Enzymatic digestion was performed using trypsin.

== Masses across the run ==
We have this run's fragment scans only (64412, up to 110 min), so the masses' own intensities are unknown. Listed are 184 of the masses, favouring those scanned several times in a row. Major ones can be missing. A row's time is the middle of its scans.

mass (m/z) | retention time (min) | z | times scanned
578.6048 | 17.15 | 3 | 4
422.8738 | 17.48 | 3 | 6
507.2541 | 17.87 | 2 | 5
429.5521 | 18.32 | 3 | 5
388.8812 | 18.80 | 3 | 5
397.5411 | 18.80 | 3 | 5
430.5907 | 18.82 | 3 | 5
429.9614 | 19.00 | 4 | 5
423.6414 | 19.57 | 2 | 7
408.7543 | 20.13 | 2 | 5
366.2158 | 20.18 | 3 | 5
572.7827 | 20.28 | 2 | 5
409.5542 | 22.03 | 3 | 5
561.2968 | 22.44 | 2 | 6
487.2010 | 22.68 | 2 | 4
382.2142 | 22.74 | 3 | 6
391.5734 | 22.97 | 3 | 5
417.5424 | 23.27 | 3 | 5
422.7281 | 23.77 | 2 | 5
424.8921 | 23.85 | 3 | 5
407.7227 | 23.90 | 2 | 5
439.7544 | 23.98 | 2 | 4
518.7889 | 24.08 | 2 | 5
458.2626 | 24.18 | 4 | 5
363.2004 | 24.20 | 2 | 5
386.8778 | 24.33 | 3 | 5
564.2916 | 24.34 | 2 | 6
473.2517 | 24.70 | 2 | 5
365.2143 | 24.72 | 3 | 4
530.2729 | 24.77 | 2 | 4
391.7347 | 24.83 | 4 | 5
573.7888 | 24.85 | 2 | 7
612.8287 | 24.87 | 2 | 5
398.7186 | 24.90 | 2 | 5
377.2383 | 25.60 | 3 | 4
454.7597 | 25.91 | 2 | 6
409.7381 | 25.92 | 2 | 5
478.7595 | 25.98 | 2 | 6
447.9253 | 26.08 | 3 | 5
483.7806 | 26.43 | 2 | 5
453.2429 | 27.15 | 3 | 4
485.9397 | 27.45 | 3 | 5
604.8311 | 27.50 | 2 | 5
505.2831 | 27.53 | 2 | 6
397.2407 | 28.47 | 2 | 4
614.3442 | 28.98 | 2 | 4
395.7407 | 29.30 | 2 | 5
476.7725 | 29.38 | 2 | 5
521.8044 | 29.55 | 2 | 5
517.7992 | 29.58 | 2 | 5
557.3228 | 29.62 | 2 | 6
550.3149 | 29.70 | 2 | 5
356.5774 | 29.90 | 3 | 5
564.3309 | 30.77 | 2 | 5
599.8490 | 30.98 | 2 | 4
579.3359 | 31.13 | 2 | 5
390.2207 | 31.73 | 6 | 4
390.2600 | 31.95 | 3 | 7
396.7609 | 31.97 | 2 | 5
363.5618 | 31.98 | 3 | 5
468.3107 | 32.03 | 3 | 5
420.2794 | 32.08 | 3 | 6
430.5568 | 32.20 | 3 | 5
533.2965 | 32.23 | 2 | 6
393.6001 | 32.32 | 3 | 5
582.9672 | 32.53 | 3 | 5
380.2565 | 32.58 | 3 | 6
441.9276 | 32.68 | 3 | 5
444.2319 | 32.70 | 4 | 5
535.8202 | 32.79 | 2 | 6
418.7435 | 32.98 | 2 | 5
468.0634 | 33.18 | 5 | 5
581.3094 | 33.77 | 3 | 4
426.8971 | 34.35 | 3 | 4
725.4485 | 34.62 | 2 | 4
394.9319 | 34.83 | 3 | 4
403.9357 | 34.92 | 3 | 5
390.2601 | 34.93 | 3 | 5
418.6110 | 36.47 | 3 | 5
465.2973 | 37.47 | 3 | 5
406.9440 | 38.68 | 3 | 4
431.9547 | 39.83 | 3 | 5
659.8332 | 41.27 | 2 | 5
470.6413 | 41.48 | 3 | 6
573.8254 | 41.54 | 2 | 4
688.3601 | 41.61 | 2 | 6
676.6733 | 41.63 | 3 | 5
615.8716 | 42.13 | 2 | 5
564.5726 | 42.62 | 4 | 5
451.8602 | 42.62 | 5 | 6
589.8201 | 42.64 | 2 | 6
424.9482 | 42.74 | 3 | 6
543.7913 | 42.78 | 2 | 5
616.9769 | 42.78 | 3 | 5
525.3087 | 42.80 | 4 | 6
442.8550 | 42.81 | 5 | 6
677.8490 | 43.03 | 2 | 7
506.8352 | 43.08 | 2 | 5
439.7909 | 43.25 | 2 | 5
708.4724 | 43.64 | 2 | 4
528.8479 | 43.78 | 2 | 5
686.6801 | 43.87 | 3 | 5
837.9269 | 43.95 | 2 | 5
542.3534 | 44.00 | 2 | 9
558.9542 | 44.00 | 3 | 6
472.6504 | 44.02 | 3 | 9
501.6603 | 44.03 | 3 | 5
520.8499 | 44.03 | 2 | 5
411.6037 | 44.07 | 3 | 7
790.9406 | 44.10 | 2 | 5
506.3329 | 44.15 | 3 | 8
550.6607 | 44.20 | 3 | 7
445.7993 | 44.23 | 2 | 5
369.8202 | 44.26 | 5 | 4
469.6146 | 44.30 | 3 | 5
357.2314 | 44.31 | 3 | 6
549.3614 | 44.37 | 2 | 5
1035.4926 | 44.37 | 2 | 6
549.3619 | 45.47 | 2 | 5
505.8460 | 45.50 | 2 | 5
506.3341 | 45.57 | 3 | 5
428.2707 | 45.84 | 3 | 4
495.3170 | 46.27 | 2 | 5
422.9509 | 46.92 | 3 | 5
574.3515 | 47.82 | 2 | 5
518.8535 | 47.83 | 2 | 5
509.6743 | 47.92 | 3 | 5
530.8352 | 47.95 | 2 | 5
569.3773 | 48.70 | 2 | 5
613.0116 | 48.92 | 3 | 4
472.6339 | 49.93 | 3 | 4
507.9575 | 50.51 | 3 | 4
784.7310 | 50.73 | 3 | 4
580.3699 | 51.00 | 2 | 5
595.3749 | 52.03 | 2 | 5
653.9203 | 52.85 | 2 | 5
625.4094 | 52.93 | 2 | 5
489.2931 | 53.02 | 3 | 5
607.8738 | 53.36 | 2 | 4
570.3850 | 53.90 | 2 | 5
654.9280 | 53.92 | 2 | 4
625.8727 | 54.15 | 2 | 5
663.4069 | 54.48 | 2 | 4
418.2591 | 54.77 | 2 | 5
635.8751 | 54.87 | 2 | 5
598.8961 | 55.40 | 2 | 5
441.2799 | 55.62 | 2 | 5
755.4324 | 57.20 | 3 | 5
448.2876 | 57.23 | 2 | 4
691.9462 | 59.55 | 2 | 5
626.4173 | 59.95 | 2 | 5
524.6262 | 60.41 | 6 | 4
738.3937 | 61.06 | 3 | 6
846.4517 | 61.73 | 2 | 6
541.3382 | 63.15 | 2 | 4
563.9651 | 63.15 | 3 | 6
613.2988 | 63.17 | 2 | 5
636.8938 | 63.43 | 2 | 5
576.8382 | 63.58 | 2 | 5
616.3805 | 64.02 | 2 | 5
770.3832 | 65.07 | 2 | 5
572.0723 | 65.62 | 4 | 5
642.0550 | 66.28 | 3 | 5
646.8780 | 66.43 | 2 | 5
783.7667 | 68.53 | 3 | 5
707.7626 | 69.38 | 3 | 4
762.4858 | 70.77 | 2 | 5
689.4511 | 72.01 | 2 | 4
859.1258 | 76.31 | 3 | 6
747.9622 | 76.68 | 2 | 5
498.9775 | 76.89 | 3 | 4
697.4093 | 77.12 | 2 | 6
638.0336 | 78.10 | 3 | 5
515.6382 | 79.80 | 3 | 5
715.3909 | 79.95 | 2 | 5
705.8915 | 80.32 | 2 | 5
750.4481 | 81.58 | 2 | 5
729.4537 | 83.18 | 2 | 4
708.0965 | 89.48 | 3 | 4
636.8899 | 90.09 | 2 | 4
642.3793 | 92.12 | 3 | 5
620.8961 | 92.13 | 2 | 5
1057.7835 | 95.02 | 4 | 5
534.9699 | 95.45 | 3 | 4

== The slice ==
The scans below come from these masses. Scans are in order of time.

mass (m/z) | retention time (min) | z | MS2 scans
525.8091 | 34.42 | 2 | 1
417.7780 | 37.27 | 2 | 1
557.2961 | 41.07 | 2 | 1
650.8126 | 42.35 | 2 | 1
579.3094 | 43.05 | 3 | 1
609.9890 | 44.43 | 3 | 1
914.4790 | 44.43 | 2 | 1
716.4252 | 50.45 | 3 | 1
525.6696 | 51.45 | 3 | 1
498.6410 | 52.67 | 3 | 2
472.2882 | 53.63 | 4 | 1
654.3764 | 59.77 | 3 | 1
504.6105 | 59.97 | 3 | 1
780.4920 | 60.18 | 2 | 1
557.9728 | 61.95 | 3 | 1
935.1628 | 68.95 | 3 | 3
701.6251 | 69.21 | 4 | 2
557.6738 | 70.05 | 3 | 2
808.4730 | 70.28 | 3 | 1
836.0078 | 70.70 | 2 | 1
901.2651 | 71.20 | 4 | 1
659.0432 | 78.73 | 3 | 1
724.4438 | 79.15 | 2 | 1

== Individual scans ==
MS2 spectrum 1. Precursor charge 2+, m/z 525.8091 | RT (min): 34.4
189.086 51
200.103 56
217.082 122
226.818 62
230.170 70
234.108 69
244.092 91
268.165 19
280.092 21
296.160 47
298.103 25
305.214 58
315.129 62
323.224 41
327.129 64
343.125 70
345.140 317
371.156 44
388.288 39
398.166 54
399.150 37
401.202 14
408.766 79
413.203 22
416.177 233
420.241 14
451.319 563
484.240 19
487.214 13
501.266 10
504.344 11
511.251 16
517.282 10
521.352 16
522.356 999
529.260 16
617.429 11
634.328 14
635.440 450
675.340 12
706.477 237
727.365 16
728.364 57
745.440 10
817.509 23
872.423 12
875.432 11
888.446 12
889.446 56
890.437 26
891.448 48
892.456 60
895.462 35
Match: TDQALAK[TMTpro] (very strong)
Fragment annotation:
451.319  y1
522.356  y2
635.440  y3
706.477  y4
217.082  b2
345.140  b3
416.177  b4
529.260  b5
504.344  y2-H2O
617.429  y3-H2O
817.509  y5-NH3
327.129  b3-H2O
398.166  b4-H2O
399.150  b4-NH3
511.251  b5-H2O
189.086  a2
501.266  a5
200.103  internal-QA
244.092  internal-DQ
315.129  internal-DQA
305.214  tag ion

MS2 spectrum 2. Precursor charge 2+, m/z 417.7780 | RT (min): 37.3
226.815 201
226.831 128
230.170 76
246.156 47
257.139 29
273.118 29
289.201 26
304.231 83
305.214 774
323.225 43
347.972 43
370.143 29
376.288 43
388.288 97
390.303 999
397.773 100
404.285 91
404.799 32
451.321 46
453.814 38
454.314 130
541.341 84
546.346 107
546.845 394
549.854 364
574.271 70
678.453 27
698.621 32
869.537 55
Match: unassigned

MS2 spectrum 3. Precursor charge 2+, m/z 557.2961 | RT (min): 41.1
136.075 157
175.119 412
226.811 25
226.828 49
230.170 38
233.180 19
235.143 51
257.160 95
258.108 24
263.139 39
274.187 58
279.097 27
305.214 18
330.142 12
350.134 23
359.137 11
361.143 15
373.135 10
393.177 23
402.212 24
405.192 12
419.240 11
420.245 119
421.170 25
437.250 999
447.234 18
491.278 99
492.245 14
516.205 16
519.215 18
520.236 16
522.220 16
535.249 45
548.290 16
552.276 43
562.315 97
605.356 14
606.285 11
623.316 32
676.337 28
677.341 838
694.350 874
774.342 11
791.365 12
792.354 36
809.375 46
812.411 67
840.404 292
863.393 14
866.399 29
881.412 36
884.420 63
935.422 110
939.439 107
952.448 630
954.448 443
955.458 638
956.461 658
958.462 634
Match: [TMTpro]-DAADYVR (very strong)
Fragment annotation:
175.119  y1
274.187  y2
437.250  y3
552.276  y4
623.316  y5
694.350  y6
420.245  b1
491.278  b2
562.315  b3
677.341  b4
840.404  b5
257.160  y2-NH3
419.240  y3-H2O
535.249  y4-NH3
606.285  y5-NH3
676.337  y6-H2O
812.411  a5
548.290  precursor-H2O++
235.143  internal-YV-CO
258.108  internal-AAD
263.139  internal-YV
279.097  internal-DY
350.134  internal-ADY
421.170  internal-AADY
136.075  imm Y
305.214  tag ion

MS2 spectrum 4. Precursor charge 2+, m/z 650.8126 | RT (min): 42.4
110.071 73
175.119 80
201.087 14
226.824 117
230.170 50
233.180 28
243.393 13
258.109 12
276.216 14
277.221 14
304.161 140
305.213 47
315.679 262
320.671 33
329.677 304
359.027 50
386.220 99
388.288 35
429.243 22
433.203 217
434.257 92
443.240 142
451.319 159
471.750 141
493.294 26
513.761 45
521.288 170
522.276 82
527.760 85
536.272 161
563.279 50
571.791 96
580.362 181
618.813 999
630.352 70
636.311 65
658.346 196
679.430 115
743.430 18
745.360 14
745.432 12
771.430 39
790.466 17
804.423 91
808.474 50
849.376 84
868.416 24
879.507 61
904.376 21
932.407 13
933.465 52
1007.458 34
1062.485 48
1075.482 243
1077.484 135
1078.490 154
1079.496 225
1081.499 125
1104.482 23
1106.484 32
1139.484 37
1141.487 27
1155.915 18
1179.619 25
Match: [TMTpro]-M[Oxidation]GIMDEER (strong)
Fragment annotation:
175.119  y1
304.161  y2
433.203  y3
849.376  y7
868.416  b5
804.423  b5-CH4SO
933.465  b6-CH4SO
618.813  precursor-CH4SO++
305.213  tag ion
Probable co-eluting peptide: [TMTpro]-ESHLNGEAEVEK[TMTpro], 3+, precursor 650.68. Ions: y1 451.319, b2 521.288, y2 580.362, b3 658.346, y3 679.430, b4 771.430, y4 808.474, y5 879.507, y8 1179.619

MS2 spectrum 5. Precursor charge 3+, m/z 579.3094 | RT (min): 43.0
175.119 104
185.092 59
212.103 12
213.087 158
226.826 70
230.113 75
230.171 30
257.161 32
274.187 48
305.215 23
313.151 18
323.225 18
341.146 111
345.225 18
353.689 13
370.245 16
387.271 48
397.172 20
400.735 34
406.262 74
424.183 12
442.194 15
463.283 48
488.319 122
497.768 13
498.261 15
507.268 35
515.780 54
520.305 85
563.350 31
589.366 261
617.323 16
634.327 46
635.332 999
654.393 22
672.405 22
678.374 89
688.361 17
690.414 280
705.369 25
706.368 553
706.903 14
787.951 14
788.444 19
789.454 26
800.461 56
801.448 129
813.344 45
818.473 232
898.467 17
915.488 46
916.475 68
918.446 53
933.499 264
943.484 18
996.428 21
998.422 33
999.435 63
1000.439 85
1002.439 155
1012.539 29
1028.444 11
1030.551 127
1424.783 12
Match: [TMTpro]-TGGDAPDQTTTIVR (very strong)
Fragment annotation:
175.119  y1
274.187  y2
387.271  y3
488.319  y4
589.366  y5
690.414  y6
818.473  y7
933.499  y8
1030.551  y9
515.780  y9++
406.262  b1
463.283  b2
520.305  b3
635.332  b4
706.368  b5
918.446  b7
257.161  y2-NH3
370.245  y3-NH3
672.405  y6-H2O
800.461  y7-H2O
801.448  y7-NH3
400.735  y7-H2O++
915.488  y8-H2O
916.475  y8-NH3
1012.539  y9-H2O
507.268  y9-NH3++
617.323  b4-H2O
688.361  b5-H2O
678.374  a5
185.092  internal-PD-CO
212.103  internal-QT-H2O
213.087  internal-PD
230.113  internal-QT
341.146  internal-PDQ
442.194  internal-PDQT
305.215  tag ion

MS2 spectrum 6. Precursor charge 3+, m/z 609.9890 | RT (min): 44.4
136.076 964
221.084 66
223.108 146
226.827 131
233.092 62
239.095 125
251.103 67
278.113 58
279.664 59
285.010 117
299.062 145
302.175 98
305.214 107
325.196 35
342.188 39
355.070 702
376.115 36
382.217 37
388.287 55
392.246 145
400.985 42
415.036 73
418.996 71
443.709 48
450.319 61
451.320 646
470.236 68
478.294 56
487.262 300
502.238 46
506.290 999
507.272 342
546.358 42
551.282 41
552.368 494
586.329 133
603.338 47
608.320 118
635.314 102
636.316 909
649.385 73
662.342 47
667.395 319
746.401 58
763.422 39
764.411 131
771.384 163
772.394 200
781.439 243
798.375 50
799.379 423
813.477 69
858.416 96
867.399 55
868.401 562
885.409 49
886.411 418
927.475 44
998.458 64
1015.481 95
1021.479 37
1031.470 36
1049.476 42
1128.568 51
Match: [TMTpro]-SNPPLQDGEVPTNR (very strong)
Fragment annotation:
487.262  y4
586.329  y5
772.394  y7
1015.481  y9
1128.568  y10
392.246  b1
506.290  b2
603.338  b3
813.477  b5
470.236  y4-NH3
998.458  y9-NH3
478.294  a2
305.214  tag ion
Probable co-eluting peptide: [TMTpro]-SDEYSYNDTK[TMTpro], 3+, precursor 610.64. Ions: y1 451.320, b2 507.272, y2 552.368, b3 636.316, y3 667.395, y4 781.439, b4 799.379, b5 886.411, b6 1049.476

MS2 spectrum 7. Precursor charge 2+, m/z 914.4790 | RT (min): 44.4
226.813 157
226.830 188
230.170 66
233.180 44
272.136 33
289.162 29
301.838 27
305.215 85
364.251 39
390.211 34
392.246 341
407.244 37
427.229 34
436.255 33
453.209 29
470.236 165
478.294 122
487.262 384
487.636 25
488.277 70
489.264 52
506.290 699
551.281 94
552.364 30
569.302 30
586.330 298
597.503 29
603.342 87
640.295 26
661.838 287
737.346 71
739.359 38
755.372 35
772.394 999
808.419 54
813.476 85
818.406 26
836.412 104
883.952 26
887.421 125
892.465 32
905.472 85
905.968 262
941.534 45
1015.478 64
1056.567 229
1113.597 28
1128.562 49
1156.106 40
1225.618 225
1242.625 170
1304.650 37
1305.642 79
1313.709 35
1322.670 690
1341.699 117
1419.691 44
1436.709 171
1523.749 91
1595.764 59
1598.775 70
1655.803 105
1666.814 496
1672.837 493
Same neutral mass as scan 6, at another charge and at about the same time. The peaks in common include scan 6's b2, b3, b5, y4, y5, y7, y9 and y10.
Match: [TMTpro]-SNPPLQDGEVPTNR (very strong)
Fragment annotation:
289.162  y2
390.211  y3
487.262  y4
586.330  y5
772.394  y7
887.421  y8
1015.478  y9
1128.562  y10
1225.618  y11
1322.670  y12
661.838  y12++
1436.709  y13
392.246  b1
506.290  b2
603.342  b3
813.476  b5
941.534  b6
1056.567  b7
1242.625  b9
1341.699  b10
272.136  y2-NH3
470.236  y4-NH3
569.302  y5-NH3
755.372  y7-NH3
1304.650  y12-H2O
1305.642  y12-NH3
1419.691  y13-NH3
488.277  b2-H2O
489.264  b2-NH3
364.251  a1
478.294  a2
1313.709  a10
905.472  precursor-H2O++
905.968  precursor-NH3++
436.255  internal-PPLQ
551.281  internal-PPLQD
640.295  internal-PLQDGE
305.215  tag ion

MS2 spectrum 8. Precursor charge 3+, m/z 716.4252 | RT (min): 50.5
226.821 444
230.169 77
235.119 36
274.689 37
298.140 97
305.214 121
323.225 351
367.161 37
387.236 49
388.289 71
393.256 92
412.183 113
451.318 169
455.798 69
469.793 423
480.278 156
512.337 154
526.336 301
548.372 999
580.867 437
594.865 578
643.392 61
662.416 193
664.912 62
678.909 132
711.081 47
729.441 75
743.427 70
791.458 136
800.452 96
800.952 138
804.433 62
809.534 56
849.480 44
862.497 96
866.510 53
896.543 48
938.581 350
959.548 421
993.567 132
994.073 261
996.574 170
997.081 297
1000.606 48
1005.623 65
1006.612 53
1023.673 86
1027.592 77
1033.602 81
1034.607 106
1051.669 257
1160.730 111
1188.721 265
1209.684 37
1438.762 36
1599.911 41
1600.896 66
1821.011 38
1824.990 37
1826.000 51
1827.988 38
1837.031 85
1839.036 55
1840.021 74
Match: [TMTpro]-LTEALNSLIPENPK[TMTpro] (very weak)
Fragment annotation:
451.318  y1
548.372  y2
274.689  y2++
662.416  y3
791.458  y4
1033.602  b7
1599.911  b12
305.214  tag ion

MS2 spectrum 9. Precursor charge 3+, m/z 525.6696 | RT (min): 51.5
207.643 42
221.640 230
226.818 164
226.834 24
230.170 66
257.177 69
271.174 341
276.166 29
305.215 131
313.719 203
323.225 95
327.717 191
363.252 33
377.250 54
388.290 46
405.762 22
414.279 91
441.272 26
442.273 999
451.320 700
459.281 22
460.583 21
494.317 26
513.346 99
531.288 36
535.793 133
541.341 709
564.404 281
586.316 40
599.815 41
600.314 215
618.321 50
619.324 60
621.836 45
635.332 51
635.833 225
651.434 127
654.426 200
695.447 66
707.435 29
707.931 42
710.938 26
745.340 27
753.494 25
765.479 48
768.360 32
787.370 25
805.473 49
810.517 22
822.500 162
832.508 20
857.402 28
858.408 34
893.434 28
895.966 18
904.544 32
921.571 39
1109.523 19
Match: [TMTpro]-HVIVGNSLK[TMTpro] (very strong)
Fragment annotation:
451.320  y1
564.404  y2
651.434  y3
765.479  y4
822.500  y5
921.571  y6
442.273  b1
221.640  b1++
541.341  b2
271.174  b2++
654.426  b3
327.717  b3++
753.494  b4
377.250  b4++
810.517  b5
405.762  b5++
805.473  y5-NH3
904.544  y6-NH3
414.279  a1
513.346  a2
305.215  tag ion

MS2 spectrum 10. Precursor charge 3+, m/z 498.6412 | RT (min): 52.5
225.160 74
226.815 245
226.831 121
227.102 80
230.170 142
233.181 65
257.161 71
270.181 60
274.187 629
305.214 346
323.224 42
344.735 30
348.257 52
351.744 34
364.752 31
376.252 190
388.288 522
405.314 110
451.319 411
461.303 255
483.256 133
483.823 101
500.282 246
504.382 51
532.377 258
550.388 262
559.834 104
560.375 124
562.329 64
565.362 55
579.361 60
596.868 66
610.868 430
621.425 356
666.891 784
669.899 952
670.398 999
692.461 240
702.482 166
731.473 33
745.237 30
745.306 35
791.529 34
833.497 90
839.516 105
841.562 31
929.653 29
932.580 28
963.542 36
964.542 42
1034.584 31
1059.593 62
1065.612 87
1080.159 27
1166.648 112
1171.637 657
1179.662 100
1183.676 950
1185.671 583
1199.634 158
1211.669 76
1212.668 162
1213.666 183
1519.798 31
Match: [TMTpro]-AWK[TMTpro]PEVR (moderate)
Fragment annotation:
274.187  y2
500.282  y4
932.580  y5
559.834  y6++
376.252  b1
562.329  b2
610.868  b5++
257.161  y2-NH3
483.256  y4-NH3
348.257  a1
305.214  tag ion

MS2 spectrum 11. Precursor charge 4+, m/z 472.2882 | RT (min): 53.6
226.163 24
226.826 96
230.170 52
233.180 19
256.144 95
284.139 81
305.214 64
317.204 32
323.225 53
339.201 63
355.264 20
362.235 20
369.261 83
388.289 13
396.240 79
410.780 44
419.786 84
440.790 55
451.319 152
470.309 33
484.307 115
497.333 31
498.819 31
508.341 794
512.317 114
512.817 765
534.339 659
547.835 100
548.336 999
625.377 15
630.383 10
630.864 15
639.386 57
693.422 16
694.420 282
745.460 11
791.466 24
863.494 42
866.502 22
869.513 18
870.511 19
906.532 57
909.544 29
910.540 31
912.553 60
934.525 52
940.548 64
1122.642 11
Match: [TMTpro]-K[TMTpro]TEGAPWGK[TMTpro] (very strong)
Fragment annotation:
451.319  y1
226.163  y1++
508.341  y2
694.420  y3
791.466  y4
396.240  y4++
369.261  b1++
419.786  b2++
484.307  b3++
512.817  b4++
548.336  b5++
339.201  y3-NH3++
410.780  b2-H2O++
256.144  internal-PW-CO
284.139  internal-PW
305.214  tag ion

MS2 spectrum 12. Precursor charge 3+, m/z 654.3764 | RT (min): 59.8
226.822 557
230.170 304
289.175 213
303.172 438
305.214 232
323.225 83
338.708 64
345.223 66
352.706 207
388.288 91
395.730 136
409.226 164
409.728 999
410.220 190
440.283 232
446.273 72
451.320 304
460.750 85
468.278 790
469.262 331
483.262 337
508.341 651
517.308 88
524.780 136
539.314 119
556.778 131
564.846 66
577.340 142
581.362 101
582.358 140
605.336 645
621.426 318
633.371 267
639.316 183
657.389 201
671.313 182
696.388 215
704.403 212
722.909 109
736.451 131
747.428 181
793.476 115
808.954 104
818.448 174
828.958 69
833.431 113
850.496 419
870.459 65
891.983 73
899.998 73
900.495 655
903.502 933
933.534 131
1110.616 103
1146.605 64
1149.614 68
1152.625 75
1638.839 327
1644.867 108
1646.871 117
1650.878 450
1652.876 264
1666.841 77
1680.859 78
Match: [TMTpro]-YLDK[TMTpro]GQMATIGR (very strong)
Fragment annotation:
345.223  y3
446.273  y4
517.308  y5
833.431  y8
633.371  y9++
747.428  y11++
468.278  b1
581.362  b2
696.388  b3
564.846  b4++
657.389  b6++
722.909  b7++
808.954  b9++
440.283  a1
305.214  tag ion
Probable co-eluting peptide: [TMTpro]-YHVNFM[Oxidation]GGDLGK[TMTpro], 3+, precursor 654.69. Ions: y1 451.320, y2 508.341, b2 605.336, y3 621.426, b3 704.403, y4 736.451, y5 793.476, b4 818.448, y6 850.496

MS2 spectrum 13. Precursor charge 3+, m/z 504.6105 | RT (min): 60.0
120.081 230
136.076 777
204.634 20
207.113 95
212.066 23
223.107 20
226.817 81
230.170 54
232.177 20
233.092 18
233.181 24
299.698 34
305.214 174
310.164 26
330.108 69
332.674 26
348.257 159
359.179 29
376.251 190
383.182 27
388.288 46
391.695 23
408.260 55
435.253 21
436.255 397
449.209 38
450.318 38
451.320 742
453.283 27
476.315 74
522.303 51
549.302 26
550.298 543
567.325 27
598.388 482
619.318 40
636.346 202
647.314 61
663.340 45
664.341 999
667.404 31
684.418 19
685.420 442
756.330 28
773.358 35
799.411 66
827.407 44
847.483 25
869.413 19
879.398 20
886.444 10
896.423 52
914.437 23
Match: [TMTpro]-MNNYSFK[TMTpro] (very strong)
Fragment annotation:
451.320  y1
598.388  y2
299.698  y2++
685.420  y3
436.255  b1
550.298  b2
664.341  b3
827.407  b4
914.437  b5
667.404  y3-H2O
647.314  b3-NH3
896.423  b5-H2O
408.260  a1
522.303  a2
636.346  a3
799.411  a4
886.444  a5
120.081  imm F
136.076  imm Y
305.214  tag ion

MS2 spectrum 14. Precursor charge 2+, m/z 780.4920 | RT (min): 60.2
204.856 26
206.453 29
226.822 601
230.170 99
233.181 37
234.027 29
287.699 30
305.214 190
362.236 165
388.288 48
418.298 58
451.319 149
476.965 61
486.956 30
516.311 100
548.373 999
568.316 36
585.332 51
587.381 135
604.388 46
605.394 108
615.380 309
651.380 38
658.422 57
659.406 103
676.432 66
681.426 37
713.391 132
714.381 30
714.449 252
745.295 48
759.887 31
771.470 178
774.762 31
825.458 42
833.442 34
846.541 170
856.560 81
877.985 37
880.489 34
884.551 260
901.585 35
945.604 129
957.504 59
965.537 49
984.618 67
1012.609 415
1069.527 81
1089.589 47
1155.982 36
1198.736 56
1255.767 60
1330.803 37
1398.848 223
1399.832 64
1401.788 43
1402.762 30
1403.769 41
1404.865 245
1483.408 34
Match: [TMTpro]-GPGVVGLQPK[TMTpro] (very strong)
Fragment annotation:
451.319  y1
548.373  y2
676.432  y3
846.541  y5
945.604  y6
1198.736  y9
362.236  b1
516.311  b3
615.380  b4
714.449  b5
771.470  b6
884.551  b7
1012.609  b8
658.422  y3-H2O
659.406  y3-NH3
587.381  a4
856.560  a7
984.618  a8
305.214  tag ion

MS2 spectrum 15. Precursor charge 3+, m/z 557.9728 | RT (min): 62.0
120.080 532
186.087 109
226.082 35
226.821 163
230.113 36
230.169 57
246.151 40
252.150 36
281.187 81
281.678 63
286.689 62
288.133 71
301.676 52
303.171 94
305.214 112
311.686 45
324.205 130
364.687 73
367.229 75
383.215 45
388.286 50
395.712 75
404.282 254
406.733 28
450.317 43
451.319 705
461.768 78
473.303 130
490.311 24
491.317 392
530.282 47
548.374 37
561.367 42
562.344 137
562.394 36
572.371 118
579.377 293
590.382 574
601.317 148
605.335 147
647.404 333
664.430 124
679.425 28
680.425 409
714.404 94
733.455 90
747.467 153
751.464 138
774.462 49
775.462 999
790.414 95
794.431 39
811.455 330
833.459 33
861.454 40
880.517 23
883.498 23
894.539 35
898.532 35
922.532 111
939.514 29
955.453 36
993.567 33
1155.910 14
Match: [TMTpro]-WNQGAPLAFHAR (very strong)
Fragment annotation:
383.215  y3
530.282  y4
601.317  y5
714.404  y6
811.455  y7
939.514  y9
605.335  b2
790.414  b4
861.454  b5
794.431  y7-NH3
833.459  a5
120.080  imm F
305.214  tag ion
Probable co-eluting peptide: [TMTpro]-VSVGQFATQK[TMTpro], 3+, precursor 558.33. Ions: y1 451.319, b2 491.317, y2 579.377, b3 590.382, b4 647.404, y3 680.425, y4 751.464, b5 775.462, y5 898.532, b6 922.532, b7 993.567

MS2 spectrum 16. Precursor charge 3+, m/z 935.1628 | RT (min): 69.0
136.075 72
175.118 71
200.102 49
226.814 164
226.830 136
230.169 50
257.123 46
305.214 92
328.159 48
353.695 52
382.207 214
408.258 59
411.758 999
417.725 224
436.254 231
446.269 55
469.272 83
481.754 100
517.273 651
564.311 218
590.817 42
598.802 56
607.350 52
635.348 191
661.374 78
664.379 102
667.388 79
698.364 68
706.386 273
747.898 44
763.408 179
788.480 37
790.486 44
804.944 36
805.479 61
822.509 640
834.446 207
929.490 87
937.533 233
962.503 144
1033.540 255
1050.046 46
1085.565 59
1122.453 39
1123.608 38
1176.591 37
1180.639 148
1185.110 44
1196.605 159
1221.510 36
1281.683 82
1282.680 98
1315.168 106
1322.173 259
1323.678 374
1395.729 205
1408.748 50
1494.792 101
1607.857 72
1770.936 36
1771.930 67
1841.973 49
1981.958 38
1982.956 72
Match: [TMTpro]-MQAAGAQAYLVNTGWN[Deamidated]GTGK[TMTpro]R (very strong)
Fragment annotation:
175.118  y1
822.509  y5
411.758  y5++
937.533  y6
469.272  y6++
1123.608  y7
1180.639  y8
590.817  y8++
1281.683  y9
1395.729  y10
698.364  y10++
1494.792  y11
747.898  y11++
1607.857  y12
1770.936  y13
1841.973  y14
436.254  b1
564.311  b2
635.348  b3
706.386  b4
763.408  b5
834.446  b6
962.503  b7
1033.540  b8
1196.605  b9
1408.748  b11
1981.958  b16
1315.168  b20++
805.479  y5-NH3
408.258  a1
607.350  a3
929.490  precursor-NH3+++
200.102  internal-QA
257.123  internal-GAQ
328.159  internal-QAAG
136.075  imm Y
305.214  tag ion
1282.680  y9 13C
1771.930  y13 13C
1982.956  b16 13C

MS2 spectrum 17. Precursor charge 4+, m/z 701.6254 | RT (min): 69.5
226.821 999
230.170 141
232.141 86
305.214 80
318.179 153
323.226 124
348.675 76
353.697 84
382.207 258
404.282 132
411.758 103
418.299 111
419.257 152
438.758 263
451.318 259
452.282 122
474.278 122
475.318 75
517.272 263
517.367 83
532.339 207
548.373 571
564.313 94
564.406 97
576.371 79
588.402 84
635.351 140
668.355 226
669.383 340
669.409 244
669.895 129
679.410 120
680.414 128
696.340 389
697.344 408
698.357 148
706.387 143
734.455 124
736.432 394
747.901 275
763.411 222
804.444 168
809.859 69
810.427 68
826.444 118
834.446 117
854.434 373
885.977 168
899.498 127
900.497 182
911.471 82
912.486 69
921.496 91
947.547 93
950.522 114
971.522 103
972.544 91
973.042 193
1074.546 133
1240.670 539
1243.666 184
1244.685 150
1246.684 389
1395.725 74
Same neutral mass as scan 16, in a different charge state. Shared peaks include scan 16's b2, b3, b4, b5, b6, y5++, y10 and y11++.
Match: [TMTpro]-MQAAGAQAYLVNTGWN[Deamidated]GTGK[TMTpro]R (strong); else [TMTpro]-MQAAGAQAYLVN[Deamidated]TGWNGTGK[TMTpro]R (very weak)
The doubt is over which residue is modified.
Fragment annotation (top candidate):
411.758  y5++
1395.725  y10
747.901  y11++
804.444  y12++
885.977  y13++
921.496  y14++
564.313  b2
635.351  b3
706.387  b4
763.411  b5
834.446  b6
912.486  y14-H2O++
305.214  tag ion

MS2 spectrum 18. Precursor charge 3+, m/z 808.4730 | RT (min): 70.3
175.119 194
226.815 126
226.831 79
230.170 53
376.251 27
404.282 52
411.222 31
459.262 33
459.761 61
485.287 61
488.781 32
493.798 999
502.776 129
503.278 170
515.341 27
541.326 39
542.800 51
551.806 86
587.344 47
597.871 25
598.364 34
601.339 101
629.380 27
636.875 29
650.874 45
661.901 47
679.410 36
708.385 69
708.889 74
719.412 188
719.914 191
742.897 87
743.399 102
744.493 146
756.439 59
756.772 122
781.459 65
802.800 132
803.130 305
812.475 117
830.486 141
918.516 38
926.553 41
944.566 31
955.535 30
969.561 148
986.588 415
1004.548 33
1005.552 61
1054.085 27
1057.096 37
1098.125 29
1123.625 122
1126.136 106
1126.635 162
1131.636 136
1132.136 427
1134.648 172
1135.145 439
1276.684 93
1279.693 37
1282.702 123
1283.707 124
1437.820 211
Match: [TMTpro]-AK[TMTpro]GQ[Deamidated]SLQDPFLNALRR (strong); else [TMTpro]-AK[TMTpro]GQSLQ[Deamidated]DPFLNALRR (very weak)
The doubt is over which residue is modified.
Fragment annotation (top candidate):
175.119  y1
515.341  y4
629.380  y5
986.588  y8
493.798  y8++
376.251  b1
541.326  b5++
597.871  b6++
661.901  b7++
1437.820  b8
719.412  b8++
969.561  y8-NH3
485.287  y8-NH3++
542.800  y9-NH3++
802.800  precursor-NH3+++
719.914  b8++ 13C
803.130  precursor-NH3+++ 13C

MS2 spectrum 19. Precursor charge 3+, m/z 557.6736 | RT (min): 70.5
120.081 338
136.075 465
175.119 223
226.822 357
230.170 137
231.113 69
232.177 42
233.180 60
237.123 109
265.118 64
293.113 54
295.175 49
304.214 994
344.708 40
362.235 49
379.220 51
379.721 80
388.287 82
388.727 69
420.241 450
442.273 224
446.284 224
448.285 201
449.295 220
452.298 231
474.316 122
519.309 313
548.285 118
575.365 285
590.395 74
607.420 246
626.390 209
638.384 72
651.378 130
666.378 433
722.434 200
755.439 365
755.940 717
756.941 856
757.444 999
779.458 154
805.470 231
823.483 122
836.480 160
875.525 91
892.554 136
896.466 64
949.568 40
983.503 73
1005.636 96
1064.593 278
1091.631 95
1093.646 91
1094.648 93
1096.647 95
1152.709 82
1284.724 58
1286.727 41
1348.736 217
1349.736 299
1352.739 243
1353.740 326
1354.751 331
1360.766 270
Match: [TMTpro]-DVFLGLDK[TMTpro]R (very strong)
Fragment annotation:
175.119  y1
607.420  y2
304.214  y2++
892.554  y5
1005.636  y6
1152.709  y7
626.390  y8++
420.241  b1
519.309  b2
666.378  b3
779.458  b4
836.480  b5
949.568  b6
1064.593  b7
590.395  y2-NH3
875.525  y5-NH3
638.384  a3
120.081  imm F

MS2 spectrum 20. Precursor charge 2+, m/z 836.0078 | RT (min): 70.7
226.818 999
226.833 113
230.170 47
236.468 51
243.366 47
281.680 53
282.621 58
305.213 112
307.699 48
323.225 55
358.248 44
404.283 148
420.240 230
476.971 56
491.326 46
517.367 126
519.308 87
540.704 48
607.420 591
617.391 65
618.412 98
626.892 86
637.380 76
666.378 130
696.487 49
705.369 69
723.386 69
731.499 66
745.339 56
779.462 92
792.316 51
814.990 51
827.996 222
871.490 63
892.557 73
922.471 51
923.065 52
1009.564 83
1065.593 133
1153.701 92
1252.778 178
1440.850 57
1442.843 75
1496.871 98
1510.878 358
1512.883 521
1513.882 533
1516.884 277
The same neutral mass as scan 19, at another charge and at about the same time. The peaks in common include that scan's b1, b2, b3, b4, y2 and y5.
Match: [TMTpro]-DVFLGLDK[TMTpro]R (very strong)
Fragment annotation:
607.420  y2
892.557  y5
420.240  b1
519.308  b2
666.378  b3
779.462  b4
617.391  y8-H2O++
305.213  tag ion

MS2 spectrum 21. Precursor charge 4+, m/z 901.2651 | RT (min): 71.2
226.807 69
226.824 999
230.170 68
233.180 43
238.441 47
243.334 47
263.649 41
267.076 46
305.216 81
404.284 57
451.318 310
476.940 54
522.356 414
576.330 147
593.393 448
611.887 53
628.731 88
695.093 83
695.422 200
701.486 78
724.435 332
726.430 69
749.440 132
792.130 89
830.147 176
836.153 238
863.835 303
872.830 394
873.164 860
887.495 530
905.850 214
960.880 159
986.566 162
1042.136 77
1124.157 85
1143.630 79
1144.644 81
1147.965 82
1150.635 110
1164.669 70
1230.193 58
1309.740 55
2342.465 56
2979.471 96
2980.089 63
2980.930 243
Match: [TMTpro]-VGDK[TMTpro]ITLK[TMTpro]DEAYQNQVYMAAK[TMTpro] (very strong)
Fragment annotation:
451.318  y1
522.356  y2
593.393  y3
724.435  y4
887.495  y5
986.566  y6
404.284  b1
576.330  b3
611.887  b6++
1042.136  b11++
695.093  b11+++
749.440  b12+++
792.130  b13+++
830.147  b14+++
872.830  b15+++
905.850  b16+++
305.216  tag ion
695.422  b11+++ 13C
873.164  b15+++ 13C

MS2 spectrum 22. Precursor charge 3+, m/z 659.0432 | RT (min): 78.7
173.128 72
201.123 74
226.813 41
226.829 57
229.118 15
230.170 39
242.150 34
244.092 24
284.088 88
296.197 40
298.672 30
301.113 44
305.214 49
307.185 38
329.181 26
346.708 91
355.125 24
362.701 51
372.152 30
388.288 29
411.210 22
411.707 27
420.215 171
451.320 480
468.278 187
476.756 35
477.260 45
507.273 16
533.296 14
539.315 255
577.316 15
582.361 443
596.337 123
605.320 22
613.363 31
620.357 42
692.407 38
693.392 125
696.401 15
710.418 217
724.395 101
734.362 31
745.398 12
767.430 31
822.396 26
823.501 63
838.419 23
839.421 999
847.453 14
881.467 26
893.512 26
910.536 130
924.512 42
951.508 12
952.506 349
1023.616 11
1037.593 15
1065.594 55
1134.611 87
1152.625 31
Match: [TMTpro]-YAGQDLISLQMK[TMTpro] (very strong)
Fragment annotation:
451.320  y1
582.361  y2
710.418  y3
823.501  y4
910.536  y5
1023.616  y6
468.278  b1
539.315  b2
596.337  b3
724.395  b4
839.421  b5
952.506  b6
1065.594  b7
1152.625  b8
692.407  y3-H2O
693.392  y3-NH3
893.512  y5-NH3
822.396  b5-NH3
1134.611  b8-H2O
696.401  a4
924.512  a6
1037.593  a7
173.128  internal-IS-CO
201.123  internal-IS
229.118  internal-DL
242.150  internal-LQ
244.092  internal-QD
301.113  internal-GQD
329.181  internal-SLQ
372.152  internal-AGQD
305.214  tag ion

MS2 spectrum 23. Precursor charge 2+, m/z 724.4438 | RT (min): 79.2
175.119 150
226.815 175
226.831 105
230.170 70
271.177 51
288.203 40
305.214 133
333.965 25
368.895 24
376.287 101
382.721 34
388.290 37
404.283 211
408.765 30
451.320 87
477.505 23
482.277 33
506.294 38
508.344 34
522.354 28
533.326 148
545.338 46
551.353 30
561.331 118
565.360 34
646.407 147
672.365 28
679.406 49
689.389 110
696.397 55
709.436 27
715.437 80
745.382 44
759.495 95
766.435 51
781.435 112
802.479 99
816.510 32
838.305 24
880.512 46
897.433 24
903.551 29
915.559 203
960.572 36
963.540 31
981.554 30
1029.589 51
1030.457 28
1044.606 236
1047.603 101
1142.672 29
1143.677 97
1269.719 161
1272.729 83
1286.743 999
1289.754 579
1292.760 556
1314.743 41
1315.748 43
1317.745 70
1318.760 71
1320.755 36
Match: [TMTpro]-VQ[Deamidated]LLGSGSILR (very strong)
Fragment annotation:
175.119  y1
288.203  y2
545.338  y5
689.389  y7
802.479  y8
915.559  y9
1044.606  y10
404.283  b1
533.326  b2
646.407  b3
759.495  b4
816.510  b5
903.551  b6
960.572  b7
1047.603  b8
271.177  y2-NH3
672.365  y7-NH3
1029.589  b8-H2O
1142.672  b9-H2O
376.287  a1
715.437  precursor-H2O++
305.214  tag ion

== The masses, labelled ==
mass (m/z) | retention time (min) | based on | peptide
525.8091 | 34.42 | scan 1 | TDQALAK[TMTpro]
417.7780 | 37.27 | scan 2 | unlabelled
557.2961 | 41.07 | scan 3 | [TMTpro]-DAADYVR
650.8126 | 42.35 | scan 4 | [TMTpro]-M[Oxidation]GIMDEER
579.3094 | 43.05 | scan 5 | [TMTpro]-TGGDAPDQTTTIVR
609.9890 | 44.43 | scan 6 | [TMTpro]-SNPPLQDGEVPTNR
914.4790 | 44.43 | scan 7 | [TMTpro]-SNPPLQDGEVPTNR
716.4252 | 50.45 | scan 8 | [TMTpro]-LTEALNSLIPENPK[TMTpro] (only a guess)
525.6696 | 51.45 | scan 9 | [TMTpro]-HVIVGNSLK[TMTpro]
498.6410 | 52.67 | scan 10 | [TMTpro]-AWK[TMTpro]PEVR (uncertain)
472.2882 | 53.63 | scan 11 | [TMTpro]-K[TMTpro]TEGAPWGK[TMTpro]
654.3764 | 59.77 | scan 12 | [TMTpro]-YLDK[TMTpro]GQMATIGR
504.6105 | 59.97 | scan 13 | [TMTpro]-MNNYSFK[TMTpro]
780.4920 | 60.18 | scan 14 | [TMTpro]-GPGVVGLQPK[TMTpro]
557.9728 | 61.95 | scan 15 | [TMTpro]-WNQGAPLAFHAR
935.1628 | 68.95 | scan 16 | [TMTpro]-MQAAGAQAYLVNTGWN[Deamidated]GTGK[TMTpro]R
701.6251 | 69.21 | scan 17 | [TMTpro]-MQAAGAQAYLVNTGWN[Deamidated]GTGK[TMTpro]R (site uncertain)
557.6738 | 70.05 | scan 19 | [TMTpro]-DVFLGLDK[TMTpro]R
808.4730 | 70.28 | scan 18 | [TMTpro]-AK[TMTpro]GQ[Deamidated]SLQDPFLNALRR (site uncertain)
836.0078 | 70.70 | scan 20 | [TMTpro]-DVFLGLDK[TMTpro]R
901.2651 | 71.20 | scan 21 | [TMTpro]-VGDK[TMTpro]ITLK[TMTpro]DEAYQNQVYMAAK[TMTpro]
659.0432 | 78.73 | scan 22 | [TMTpro]-YAGQDLISLQMK[TMTpro]
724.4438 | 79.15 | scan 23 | [TMTpro]-VQ[Deamidated]LLGSGSILR